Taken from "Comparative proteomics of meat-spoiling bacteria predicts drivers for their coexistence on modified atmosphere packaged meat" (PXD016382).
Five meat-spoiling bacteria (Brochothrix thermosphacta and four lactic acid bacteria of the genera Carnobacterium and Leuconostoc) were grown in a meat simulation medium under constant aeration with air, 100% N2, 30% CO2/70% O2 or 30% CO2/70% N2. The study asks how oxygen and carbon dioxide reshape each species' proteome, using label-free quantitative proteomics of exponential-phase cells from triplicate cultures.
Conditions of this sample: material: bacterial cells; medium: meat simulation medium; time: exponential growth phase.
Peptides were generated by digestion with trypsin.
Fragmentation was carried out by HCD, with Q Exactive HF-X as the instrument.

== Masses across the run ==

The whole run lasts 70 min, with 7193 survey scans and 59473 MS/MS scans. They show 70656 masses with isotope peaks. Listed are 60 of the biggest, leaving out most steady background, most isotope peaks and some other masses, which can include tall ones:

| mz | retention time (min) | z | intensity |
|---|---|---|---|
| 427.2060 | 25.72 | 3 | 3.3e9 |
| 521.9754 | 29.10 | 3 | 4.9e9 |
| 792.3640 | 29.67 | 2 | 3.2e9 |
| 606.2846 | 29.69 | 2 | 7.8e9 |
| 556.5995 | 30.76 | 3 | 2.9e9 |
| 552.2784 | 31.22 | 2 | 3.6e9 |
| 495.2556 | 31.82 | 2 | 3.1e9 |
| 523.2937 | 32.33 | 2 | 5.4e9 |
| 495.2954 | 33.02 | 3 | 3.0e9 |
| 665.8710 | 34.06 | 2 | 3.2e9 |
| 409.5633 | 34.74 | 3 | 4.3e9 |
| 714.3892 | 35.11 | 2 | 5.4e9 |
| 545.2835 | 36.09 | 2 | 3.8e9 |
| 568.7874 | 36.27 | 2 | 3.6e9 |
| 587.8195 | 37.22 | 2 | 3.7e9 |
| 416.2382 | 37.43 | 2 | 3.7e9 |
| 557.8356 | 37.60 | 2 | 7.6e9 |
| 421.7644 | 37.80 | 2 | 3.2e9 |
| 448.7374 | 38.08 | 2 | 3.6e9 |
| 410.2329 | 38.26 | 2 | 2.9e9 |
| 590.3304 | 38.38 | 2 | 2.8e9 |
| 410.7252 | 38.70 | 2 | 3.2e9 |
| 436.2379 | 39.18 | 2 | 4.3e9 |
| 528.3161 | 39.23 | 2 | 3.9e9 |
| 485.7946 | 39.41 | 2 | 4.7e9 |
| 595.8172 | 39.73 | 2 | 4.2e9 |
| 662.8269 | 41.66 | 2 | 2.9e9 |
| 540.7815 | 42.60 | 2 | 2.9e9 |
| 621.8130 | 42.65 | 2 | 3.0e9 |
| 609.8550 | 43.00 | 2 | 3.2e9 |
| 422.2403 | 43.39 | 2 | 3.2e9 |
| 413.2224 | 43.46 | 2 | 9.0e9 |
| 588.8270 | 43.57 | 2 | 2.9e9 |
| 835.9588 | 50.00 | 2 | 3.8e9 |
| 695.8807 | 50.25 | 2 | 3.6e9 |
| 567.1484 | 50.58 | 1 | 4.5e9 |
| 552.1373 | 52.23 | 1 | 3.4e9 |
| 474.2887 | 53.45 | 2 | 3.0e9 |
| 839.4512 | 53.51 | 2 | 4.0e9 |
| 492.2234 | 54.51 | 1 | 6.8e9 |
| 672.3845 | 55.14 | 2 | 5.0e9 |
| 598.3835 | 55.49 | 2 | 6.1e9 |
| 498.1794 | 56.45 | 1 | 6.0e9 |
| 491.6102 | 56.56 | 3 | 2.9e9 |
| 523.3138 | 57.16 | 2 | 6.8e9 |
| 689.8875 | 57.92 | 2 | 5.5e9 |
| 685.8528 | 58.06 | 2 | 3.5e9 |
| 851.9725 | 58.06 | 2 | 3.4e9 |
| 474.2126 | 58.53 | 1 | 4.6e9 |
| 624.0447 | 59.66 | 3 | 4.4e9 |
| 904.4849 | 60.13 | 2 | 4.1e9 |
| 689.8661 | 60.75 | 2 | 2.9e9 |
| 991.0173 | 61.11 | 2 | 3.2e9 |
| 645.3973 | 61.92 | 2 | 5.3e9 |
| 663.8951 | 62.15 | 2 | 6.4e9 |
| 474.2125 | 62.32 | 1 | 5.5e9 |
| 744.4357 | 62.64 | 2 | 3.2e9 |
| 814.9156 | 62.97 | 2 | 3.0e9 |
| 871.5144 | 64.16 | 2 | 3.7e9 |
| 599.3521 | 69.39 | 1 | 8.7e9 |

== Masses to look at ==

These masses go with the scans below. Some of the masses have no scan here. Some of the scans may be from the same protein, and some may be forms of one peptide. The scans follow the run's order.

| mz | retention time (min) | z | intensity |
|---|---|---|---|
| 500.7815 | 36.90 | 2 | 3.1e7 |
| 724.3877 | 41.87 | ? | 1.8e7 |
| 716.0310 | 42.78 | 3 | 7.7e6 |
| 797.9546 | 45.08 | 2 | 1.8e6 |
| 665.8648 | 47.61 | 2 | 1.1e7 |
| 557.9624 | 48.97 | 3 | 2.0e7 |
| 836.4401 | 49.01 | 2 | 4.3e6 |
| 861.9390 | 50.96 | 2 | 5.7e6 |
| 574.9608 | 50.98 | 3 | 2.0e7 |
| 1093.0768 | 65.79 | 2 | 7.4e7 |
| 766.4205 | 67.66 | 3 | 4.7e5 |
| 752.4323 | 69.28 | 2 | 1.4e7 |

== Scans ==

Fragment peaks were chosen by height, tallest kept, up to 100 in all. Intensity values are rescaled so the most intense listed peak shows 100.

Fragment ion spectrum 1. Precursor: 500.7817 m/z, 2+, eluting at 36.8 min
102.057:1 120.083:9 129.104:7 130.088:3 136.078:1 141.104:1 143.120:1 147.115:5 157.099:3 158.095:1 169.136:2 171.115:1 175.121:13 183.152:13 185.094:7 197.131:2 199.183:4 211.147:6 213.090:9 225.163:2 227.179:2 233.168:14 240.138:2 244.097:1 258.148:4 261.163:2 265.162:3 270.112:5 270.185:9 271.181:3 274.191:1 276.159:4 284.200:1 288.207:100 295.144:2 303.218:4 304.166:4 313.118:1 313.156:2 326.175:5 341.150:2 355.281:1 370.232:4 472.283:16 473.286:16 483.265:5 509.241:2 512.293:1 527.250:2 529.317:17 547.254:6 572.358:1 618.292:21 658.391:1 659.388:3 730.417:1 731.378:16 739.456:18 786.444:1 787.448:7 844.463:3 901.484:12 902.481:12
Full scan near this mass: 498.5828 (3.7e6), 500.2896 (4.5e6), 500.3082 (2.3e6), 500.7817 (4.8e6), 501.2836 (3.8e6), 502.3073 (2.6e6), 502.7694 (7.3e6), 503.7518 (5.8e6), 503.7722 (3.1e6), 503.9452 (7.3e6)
Shortlist:
#1 VGLLANEER [99%]
Identified fragments: E immonium = 102.06; a2 = 129.10; b2 = 157.10; y1-NH3 = 158.10; y1 = 175.12; b3 = 270.19; internal GLL = 284.20; y2 = 304.17; y4 = 547.25; y5 = 618.29; y6 = 731.38; y7 = 844.46; y8 = 901.48; y8+i = 902.48

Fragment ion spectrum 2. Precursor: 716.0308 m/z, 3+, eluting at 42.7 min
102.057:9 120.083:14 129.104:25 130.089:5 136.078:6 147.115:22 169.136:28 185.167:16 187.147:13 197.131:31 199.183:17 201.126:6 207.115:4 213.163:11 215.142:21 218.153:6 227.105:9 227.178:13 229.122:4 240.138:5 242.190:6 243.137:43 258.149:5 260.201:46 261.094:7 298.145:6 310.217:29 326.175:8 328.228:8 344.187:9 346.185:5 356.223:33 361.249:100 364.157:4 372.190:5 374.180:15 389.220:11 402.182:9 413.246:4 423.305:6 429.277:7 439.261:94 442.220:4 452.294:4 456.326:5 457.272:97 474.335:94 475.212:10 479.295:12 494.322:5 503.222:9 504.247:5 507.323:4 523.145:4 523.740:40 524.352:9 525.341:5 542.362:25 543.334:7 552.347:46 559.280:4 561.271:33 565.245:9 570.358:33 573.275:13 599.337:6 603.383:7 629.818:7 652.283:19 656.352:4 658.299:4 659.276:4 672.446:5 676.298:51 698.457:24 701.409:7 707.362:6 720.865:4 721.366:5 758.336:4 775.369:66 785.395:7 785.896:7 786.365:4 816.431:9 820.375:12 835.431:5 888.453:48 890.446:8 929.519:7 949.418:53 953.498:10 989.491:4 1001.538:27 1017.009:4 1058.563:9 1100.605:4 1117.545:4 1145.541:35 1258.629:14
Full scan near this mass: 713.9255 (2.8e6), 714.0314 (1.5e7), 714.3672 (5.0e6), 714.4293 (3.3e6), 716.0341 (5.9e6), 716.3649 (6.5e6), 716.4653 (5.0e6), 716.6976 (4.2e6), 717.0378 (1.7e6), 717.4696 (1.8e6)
Shortlist:
#1 YTHYSPAEPVIIVDGDNQK [99%]
Identified fragments: E immonium = 102.06; y1-H2O = 129.10; y1-NH3 = 130.09; Y immonium = 136.08; y1 = 147.12; y2-NH3 = 258.15; internal PAE = 298.15; internal PVI = 310.22; internal EPV = 326.18; y3-NH3 = 372.19; y3 = 389.22; b3 = 402.18; internal PVII = 423.31; internal EPVI = 439.26; b8^2 = 475.21; y4 = 504.25; b9^2 = 523.74; y5 = 561.27; b4 = 565.25; b10^2 = 573.28; y11^2 = 599.34; b11^2 = 629.82; b5 = 652.28; y6-NH3 = 659.28; y6 = 676.30; y7-NH3 = 758.34; y7 = 775.37; b7 = 820.38; y8 = 888.45; b8 = 949.42; y9 = 1001.54; y10 = 1100.61; a10 = 1117.55; b10 = 1145.54; b11 = 1258.63

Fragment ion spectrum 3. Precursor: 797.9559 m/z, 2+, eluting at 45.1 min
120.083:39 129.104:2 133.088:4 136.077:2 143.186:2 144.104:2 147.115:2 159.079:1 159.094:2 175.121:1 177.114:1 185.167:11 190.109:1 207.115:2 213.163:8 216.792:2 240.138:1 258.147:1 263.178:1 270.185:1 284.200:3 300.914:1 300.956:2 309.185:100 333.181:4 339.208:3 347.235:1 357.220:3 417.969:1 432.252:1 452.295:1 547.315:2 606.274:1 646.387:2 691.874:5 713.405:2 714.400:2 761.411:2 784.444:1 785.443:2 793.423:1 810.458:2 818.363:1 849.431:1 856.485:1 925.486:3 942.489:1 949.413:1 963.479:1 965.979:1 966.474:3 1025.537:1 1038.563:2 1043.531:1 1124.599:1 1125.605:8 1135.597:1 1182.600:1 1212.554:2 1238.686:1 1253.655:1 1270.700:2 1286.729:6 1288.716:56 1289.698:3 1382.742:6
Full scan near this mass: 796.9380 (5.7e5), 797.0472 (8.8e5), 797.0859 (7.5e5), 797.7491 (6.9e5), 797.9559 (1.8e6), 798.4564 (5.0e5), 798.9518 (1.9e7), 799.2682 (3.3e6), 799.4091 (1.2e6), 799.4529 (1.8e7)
Shortlist:
#1 VIGSISIDQHLVGEK [99%]
Identified fragments: y1-H2O = 129.10; y1 = 147.12; a2 = 185.17; b2 = 213.16; y2-H2O = 258.15; b3 = 270.19; y3 = 333.18; b4-H2O = 339.21; b4 = 357.22; y4 = 432.25; b5-H2O = 452.30; y13^2 = 691.87; b8 = 785.44; y7-NH3 = 793.42; y7 = 810.46; y8 = 925.49; y9 = 1038.56; y10 = 1125.61; y11 = 1238.69; y13 = 1382.74

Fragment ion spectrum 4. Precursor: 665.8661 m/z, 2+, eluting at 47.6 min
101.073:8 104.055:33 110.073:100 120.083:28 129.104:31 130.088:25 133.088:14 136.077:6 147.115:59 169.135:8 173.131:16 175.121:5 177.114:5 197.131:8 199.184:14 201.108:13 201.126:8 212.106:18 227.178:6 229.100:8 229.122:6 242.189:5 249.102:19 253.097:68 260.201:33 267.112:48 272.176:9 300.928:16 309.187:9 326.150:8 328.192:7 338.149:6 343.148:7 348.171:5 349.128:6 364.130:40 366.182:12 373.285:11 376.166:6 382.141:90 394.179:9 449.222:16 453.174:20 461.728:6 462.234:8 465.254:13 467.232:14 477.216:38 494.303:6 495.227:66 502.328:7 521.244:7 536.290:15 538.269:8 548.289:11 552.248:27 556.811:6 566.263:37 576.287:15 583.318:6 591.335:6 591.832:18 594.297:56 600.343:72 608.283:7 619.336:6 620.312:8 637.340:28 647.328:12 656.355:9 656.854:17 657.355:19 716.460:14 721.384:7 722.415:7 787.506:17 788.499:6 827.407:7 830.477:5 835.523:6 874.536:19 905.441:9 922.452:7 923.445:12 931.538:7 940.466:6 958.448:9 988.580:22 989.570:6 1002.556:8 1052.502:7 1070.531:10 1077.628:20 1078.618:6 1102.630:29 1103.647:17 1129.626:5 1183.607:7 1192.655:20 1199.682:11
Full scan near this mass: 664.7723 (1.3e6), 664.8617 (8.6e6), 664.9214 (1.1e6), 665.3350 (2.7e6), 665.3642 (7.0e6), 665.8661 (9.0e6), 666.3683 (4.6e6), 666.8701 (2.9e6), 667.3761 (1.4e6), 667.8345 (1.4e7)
Shortlist:
#1 MPNNSATLELIK [99%]
Identified fragments: M immonium = 104.06; y1-H2O = 129.10; y1-NH3 = 130.09; y1 = 147.12; a2 = 201.11; b2 = 229.10; y2-H2O = 242.19; y2 = 260.20; internal PNN = 326.15; b3 = 343.15; y3 = 373.29; y4 = 502.33; y11-H2O^2 = 591.34; y11-NH3^2 = 591.83; y11^2 = 600.34; parent-H2O^2 = 656.85; parent-NH3^2 = 657.36; y6 = 716.46; y7 = 787.51; y8 = 874.54; b9 = 958.45; y9 = 988.58; y10 = 1102.63; y11 = 1199.68

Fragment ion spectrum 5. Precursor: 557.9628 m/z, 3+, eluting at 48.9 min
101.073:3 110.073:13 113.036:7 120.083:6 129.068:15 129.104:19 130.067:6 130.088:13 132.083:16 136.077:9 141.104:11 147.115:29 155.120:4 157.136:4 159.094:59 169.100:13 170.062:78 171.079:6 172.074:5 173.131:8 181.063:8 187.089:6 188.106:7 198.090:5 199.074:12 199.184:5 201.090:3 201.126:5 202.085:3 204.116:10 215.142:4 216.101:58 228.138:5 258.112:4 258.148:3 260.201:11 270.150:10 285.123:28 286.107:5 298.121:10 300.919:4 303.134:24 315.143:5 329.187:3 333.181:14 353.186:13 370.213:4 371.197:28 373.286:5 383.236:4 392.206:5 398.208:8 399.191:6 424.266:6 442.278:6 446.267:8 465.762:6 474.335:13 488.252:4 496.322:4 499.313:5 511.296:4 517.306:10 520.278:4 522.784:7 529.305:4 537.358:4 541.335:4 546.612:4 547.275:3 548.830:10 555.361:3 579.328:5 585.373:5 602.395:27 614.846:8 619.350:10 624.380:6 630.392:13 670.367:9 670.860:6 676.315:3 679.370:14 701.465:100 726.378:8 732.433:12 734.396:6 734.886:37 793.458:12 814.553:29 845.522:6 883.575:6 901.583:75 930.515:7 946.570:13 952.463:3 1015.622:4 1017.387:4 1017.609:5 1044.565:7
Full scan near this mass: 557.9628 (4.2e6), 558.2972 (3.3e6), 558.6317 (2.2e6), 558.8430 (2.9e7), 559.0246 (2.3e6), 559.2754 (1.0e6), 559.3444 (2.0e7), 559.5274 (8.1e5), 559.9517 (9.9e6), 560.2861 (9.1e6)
Shortlist:
#1 WQEAINHYLALGEK [99%]
Identified fragments: Q immonium = 101.07; H immonium = 110.07; y1-H2O = 129.10; y1-NH3 = 130.09; Y immonium = 136.08; y1 = 147.12; W immonium = 159.09; y2-H2O = 258.15; b2-NH3 = 298.12; y3 = 333.18; internal ALGE = 371.20; y4 = 446.27; y8^2 = 465.76; y5 = 517.31; y9^2 = 522.78; y10^2 = 579.33; y11^2 = 614.85; y6 = 630.39; y12-H2O^2 = 670.37; y12-NH3^2 = 670.86; y12^2 = 679.37; y13-H2O^2 = 734.40; y13-NH3^2 = 734.89; y7 = 793.46; y8 = 930.52; y9 = 1044.57
Likely also present: TNSIVQTIIK/2 at m/z 558.84, with b2 = 216.10; y2 = 260.20; b3 = 303.13; y3 = 373.29; y4 = 474.34; y5 = 602.40; y6 = 701.47; y7 = 814.55; y8 = 901.58; y9 = 1015.62

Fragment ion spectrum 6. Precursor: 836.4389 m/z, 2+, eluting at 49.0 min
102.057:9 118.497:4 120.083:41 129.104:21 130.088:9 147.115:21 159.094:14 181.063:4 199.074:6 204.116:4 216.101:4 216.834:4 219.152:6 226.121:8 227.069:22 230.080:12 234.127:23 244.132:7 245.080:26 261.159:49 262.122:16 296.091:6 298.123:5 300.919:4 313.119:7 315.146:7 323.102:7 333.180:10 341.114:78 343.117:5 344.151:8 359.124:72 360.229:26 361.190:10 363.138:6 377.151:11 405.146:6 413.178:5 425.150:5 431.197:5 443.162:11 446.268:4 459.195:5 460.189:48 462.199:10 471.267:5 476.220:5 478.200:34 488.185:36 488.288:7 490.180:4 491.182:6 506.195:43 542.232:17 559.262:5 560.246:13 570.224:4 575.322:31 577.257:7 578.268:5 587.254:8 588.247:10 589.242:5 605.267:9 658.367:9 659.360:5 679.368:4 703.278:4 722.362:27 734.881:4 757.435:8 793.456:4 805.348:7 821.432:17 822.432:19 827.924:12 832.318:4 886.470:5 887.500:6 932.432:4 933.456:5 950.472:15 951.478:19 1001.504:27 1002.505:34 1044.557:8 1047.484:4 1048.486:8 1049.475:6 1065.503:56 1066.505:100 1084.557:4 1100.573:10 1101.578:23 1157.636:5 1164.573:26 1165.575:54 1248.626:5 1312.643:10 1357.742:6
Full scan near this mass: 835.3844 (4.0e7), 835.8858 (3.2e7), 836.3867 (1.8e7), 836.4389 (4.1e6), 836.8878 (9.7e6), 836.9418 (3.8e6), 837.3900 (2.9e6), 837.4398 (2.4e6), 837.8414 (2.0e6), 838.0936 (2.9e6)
Same neutral mass as scan 5, at another charge and at about the same time. Recurring here: scan 5's y1, y3, y4, y7, y9 and y12^2.
Shortlist:
#1 WQEAINHYLALGEK [90%]
Identified fragments: E immonium = 102.06; y1-H2O = 129.10; y1-NH3 = 130.09; y1 = 147.12; W immonium = 159.09; b2-NH3 = 298.12; b2 = 315.15; y3 = 333.18; y4 = 446.27; y12^2 = 679.37; y13-NH3^2 = 734.88; y7 = 793.46; parent-NH3^2 = 827.92; y9 = 1044.56; y10 = 1157.64; y12 = 1357.74
Likely also present: EDNFVDEVM[+15.9949]SQVNK/2 at m/z 835.39, with b2 = 245.08; y2 = 261.16; b3 = 359.12; y3 = 360.23; y4 = 488.29; b4 = 506.20; y5 = 575.32; b5 = 605.27; y6 = 722.36; y7 = 821.43; y8 = 950.47; y9 = 1065.50; y10 = 1164.57

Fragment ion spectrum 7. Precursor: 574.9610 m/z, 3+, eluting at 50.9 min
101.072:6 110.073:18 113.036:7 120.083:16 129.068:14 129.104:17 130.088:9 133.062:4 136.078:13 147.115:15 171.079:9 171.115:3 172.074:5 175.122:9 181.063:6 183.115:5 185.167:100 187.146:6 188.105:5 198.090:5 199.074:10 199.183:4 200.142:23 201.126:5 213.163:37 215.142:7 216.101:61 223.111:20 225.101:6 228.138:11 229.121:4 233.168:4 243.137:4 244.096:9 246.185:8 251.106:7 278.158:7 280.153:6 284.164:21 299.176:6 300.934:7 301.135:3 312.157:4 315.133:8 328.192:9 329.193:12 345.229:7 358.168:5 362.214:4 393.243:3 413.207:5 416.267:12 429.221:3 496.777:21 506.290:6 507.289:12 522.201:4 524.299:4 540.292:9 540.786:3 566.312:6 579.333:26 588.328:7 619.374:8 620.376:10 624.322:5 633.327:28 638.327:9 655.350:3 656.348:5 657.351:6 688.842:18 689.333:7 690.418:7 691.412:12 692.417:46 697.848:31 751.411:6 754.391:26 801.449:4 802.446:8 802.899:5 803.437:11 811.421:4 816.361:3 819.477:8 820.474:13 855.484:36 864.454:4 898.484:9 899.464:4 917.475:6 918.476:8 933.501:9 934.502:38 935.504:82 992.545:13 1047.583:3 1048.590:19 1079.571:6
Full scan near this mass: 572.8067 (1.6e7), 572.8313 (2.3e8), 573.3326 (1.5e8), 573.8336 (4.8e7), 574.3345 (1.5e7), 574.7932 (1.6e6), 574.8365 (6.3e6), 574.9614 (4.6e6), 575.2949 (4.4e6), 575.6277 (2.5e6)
Shortlist:
#1 TNIEDASHYLYAGLR [99%]
Identified fragments: H immonium = 110.07; Y immonium = 136.08; y1 = 175.12; a2 = 188.11; b2-H2O = 198.09; b2-NH3 = 199.07; b2 = 216.10; b3-NH3 = 312.16; y3 = 345.23; internal IED = 358.17; y4 = 416.27; y8^2 = 496.78; y9^2 = 540.29; y5 = 579.33; y11-H2O^2 = 624.32; y11^2 = 633.33; y12-H2O^2 = 688.84; y12-NH3^2 = 689.33; y6 = 692.42; y12^2 = 697.85; y13^2 = 754.39; y14-NH3^2 = 802.90; y14^2 = 811.42; y7 = 855.48; y8 = 992.55; y9 = 1079.57

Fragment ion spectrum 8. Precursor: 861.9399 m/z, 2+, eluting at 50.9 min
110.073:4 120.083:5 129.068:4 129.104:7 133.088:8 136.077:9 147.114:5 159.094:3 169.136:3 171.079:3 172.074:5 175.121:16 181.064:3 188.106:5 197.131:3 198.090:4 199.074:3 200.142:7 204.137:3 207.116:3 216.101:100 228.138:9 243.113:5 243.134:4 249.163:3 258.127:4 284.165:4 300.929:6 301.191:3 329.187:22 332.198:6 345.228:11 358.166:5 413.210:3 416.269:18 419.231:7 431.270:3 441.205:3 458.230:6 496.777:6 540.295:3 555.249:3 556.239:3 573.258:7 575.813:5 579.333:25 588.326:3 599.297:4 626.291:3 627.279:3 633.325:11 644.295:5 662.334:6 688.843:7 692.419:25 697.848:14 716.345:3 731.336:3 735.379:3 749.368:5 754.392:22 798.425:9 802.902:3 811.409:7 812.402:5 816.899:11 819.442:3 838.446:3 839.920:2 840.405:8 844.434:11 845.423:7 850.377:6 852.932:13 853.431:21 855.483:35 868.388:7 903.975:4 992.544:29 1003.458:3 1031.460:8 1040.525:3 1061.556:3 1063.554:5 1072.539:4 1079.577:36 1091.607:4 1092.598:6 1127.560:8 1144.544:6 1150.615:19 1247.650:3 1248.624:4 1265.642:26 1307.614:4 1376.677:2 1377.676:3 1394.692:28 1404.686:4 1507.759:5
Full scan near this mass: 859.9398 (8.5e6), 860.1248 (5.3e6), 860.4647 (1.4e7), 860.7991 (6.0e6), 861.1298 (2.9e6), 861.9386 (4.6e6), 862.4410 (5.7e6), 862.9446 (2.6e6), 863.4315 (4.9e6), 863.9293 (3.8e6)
The same neutral mass as scan 7, at another charge and at about the same time. Recurring here: that scan's y8, y8^2, y9, y9^2, y11^2, y12^2, y13^2 and y14^2.
Shortlist:
#1 TNIEDASHYLYAGLR [99%]
Identified fragments: H immonium = 110.07; internal AG = 129.07; Y immonium = 136.08; y1 = 175.12; a2 = 188.11; b2-H2O = 198.09; b2-NH3 = 199.07; internal NI-CO = 200.14; b2 = 216.10; internal NI = 228.14; a3 = 301.19; b3 = 329.19; y3 = 345.23; internal IED = 358.17; y4 = 416.27; b4-NH3 = 441.21; b4 = 458.23; y8^2 = 496.78; y9^2 = 540.30; b5-H2O = 555.25; b5-NH3 = 556.24; b5 = 573.26; y10^2 = 575.81; y5 = 579.33; b6-H2O = 626.29; y11^2 = 633.33; b6 = 644.30; y12-H2O^2 = 688.84; y6 = 692.42; y12^2 = 697.85; b7 = 731.34; y13^2 = 754.39; y14-NH3^2 = 802.90; y14^2 = 811.41; b8-H2O = 850.38; parent-H2O^2 = 852.93; parent-NH3^2 = 853.43; y7 = 855.48; b8 = 868.39; y8 = 992.54; a9 = 1003.46; b9 = 1031.46; y9-H2O = 1061.56; y9 = 1079.58; b10 = 1144.54; y10 = 1150.62; y11-NH3 = 1248.62; y11 = 1265.64; b11 = 1307.61; y12-H2O = 1376.68; y12-NH3 = 1377.68; y12 = 1394.69; y13 = 1507.76

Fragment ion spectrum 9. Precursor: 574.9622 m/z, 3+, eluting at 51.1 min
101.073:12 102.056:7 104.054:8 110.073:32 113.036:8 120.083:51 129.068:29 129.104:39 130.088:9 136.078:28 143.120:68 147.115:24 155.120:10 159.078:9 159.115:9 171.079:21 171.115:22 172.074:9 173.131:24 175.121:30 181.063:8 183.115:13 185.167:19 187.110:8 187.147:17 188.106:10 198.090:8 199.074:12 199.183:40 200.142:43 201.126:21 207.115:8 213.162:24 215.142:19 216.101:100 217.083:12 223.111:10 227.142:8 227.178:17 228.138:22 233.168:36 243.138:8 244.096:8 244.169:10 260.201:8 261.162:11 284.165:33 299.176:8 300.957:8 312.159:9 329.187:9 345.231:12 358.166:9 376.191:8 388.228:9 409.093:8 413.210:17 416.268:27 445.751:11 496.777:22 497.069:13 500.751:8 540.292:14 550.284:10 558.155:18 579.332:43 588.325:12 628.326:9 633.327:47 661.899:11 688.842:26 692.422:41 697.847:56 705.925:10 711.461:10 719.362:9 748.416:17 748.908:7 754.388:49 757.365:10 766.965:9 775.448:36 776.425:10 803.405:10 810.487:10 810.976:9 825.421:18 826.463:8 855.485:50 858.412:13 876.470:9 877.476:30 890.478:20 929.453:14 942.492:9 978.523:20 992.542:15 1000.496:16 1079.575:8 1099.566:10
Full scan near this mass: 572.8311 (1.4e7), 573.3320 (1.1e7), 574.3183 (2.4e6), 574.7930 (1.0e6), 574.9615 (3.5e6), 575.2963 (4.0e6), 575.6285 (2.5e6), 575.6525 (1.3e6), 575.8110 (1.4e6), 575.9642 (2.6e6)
The same neutral mass as scan 8, at another charge and at about the same time. Recurring here: that scan's y7, y8, y8^2, y9, y9^2, y11^2, y12^2 and y13^2.
Shortlist:
#1 TNIEDASHYLYAGLR [99%]
Identified fragments: E immonium = 102.06; H immonium = 110.07; Y immonium = 136.08; y1 = 175.12; a2 = 188.11; b2-H2O = 198.09; b2-NH3 = 199.07; b2 = 216.10; b3-NH3 = 312.16; b3 = 329.19; y3 = 345.23; internal IED = 358.17; y4 = 416.27; y8^2 = 496.78; y9^2 = 540.29; y5 = 579.33; y11^2 = 633.33; y12-H2O^2 = 688.84; y6 = 692.42; y12^2 = 697.85; y13^2 = 754.39; y7 = 855.49; y8 = 992.54; y9 = 1079.58

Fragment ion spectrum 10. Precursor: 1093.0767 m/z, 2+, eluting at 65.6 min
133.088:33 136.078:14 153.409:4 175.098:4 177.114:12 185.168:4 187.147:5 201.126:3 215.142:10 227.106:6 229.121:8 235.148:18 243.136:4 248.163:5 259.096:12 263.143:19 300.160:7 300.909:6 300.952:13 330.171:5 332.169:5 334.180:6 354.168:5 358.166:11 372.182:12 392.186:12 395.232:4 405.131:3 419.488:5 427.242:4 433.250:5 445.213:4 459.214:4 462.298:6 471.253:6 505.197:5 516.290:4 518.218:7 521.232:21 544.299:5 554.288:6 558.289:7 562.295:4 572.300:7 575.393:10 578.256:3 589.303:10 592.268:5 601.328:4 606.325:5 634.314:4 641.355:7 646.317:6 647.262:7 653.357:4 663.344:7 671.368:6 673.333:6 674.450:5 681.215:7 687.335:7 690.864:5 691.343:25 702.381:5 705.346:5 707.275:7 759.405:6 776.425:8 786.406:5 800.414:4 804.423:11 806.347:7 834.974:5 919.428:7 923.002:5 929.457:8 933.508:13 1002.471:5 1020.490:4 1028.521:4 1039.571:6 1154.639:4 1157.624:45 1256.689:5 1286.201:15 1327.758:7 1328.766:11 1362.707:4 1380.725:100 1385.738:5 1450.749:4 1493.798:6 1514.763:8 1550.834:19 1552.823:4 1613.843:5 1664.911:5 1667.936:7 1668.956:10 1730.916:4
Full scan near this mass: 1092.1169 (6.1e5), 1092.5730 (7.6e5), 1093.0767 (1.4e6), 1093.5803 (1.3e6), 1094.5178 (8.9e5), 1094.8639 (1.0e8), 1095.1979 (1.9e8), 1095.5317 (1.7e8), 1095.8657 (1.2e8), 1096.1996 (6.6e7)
Shortlist:
#1 ELTDLVEEVPAIAQQLM[+15.9949]NR [90%]
Identified fragments: a2 = 215.14; b2 = 243.14; internal LTD = 330.17; internal VEE = 358.17; b4 = 459.21; internal LVEE = 471.25; a5 = 544.30; b5-H2O = 554.29; b5 = 572.30; b6-H2O = 653.36; b6 = 671.37; b7 = 800.41; b8 = 929.46; b9 = 1028.52; y10 = 1157.62; y11 = 1256.69; b13 = 1380.73; y12 = 1385.74; y13 = 1514.76; y14 = 1613.84
Likely also present: YVEELGLPEYDAMVLTLTK/2 at m/z 1092.56, with y2 = 248.16; b2 = 263.14; b3 = 392.19; y4 = 462.30; b4 = 521.23; b5 = 634.31; y6 = 674.45; b7 = 804.42; y13 = 1493.80; y14 = 1550.83

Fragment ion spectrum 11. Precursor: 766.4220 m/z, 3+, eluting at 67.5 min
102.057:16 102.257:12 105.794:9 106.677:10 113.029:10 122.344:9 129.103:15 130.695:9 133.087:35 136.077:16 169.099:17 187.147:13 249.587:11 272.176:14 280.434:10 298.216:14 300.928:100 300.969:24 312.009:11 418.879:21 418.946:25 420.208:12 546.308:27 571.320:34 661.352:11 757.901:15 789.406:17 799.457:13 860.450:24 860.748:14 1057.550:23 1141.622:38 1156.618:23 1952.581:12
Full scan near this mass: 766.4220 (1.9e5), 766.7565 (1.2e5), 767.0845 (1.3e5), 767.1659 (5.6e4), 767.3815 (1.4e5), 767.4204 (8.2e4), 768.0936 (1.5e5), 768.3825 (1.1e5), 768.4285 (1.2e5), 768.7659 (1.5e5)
Shortlist:
#1 KELTDLVEEVPAIAQQLMNR [90%]
Identified fragments: E immonium = 102.06; y3 = 420.21; y10^2 = 571.32; y5 = 661.35; y6 = 789.41; b7 = 799.46; y7 = 860.45; b9 = 1057.55; y10 = 1141.62; b10 = 1156.62

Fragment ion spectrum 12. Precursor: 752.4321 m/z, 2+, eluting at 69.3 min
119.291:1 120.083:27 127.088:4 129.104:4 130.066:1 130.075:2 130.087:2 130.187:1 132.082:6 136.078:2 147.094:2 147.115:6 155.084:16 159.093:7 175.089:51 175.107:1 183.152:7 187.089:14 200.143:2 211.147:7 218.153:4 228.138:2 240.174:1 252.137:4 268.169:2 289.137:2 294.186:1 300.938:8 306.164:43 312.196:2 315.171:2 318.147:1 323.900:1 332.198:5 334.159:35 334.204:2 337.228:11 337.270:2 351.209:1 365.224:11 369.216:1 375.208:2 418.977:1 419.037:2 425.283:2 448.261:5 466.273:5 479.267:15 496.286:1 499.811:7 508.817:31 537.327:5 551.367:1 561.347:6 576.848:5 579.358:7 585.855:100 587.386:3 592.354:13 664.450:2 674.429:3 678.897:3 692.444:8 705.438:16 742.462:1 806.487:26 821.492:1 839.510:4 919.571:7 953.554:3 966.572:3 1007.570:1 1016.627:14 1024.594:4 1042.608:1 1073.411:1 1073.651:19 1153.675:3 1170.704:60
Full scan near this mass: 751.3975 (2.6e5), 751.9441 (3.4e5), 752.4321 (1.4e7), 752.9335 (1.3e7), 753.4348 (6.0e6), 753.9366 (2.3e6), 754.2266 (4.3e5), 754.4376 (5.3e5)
Shortlist:
#1 FWPGPLTLIFNAK [99%]
Identified fragments: F immonium = 120.08; internal PG-CO = 127.09; y1-H2O = 129.10; y1-NH3 = 130.09; y1 = 147.12; internal PG = 155.08; W immonium = 159.09; internal PL-CO = 183.15; y2-H2O = 200.14; internal PL = 211.15; y2 = 218.15; internal PGP = 252.14; internal GPL = 268.17; internal PLT-H2O = 294.19; a2 = 306.16; internal PLT = 312.20; y3-NH3 = 315.17; y3 = 332.20; b2 = 334.16; internal PGPL = 365.22; internal GPLT = 369.22; internal IFN = 375.21; internal PLTL = 425.28; internal PGPLT = 466.27; y4 = 479.27; y9-H2O^2 = 499.81; y9^2 = 508.82; y10^2 = 537.33; y11-H2O^2 = 576.85; internal PGPLTL = 579.36; y11^2 = 585.86; y5 = 592.35; y12^2 = 678.90; y6 = 705.44; y7 = 806.49; y8 = 919.57; y9 = 1016.63; y10 = 1073.65; y11-NH3 = 1153.68; y11 = 1170.70

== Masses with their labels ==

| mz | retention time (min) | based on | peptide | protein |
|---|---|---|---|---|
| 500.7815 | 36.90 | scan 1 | VGLLANEER | Threonylcarbamoyl-AMP synthase (A0A7Z8D0W4) |
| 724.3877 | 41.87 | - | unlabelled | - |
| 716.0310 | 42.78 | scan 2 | YTHYSPAEPVIIVDGDNQK | Threonylcarbamoyl-AMP synthase (A0A7Z8D0W4) |
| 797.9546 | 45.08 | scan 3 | VIGSISIDQHLVGEK | Threonylcarbamoyl-AMP synthase (A0A7Z8D0W4) |
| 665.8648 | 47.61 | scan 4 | MPNNSATLELIK | Threonylcarbamoyl-AMP synthase (A0A7Z8D0W4) |
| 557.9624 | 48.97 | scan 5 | WQEAINHYLALGEK | Threonylcarbamoyl-AMP synthase (A0A7Z8D0W4) |
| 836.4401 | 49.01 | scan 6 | WQEAINHYLALGEK | Threonylcarbamoyl-AMP synthase (A0A7Z8D0W4) |
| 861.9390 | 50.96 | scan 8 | TNIEDASHYLYAGLR | Threonylcarbamoyl-AMP synthase (A0A7Z8D0W4) |
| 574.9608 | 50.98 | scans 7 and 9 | TNIEDASHYLYAGLR | Threonylcarbamoyl-AMP synthase (A0A7Z8D0W4) |
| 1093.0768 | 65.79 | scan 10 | ELTDLVEEVPAIAQQLM[+15.9949]NR | Threonylcarbamoyl-AMP synthase (A0A7Z8D0W4) |
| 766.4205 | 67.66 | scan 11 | KELTDLVEEVPAIAQQLMNR | Threonylcarbamoyl-AMP synthase (A0A7Z8D0W4) |
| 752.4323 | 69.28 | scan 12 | FWPGPLTLIFNAK | Threonylcarbamoyl-AMP synthase (A0A7Z8D0W4) |

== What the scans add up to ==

- Scans 1, 2, 3, 4, 5, 6, 7, 8, 9, 10, 11 and 12: 9 peptides of Threonylcarbamoyl-AMP synthase (CKN69_01320, A0A7Z8D0W4). These scans cover residues 67-99, 118-129, 204-218, 228-269 and 287-301 of its 338 residues.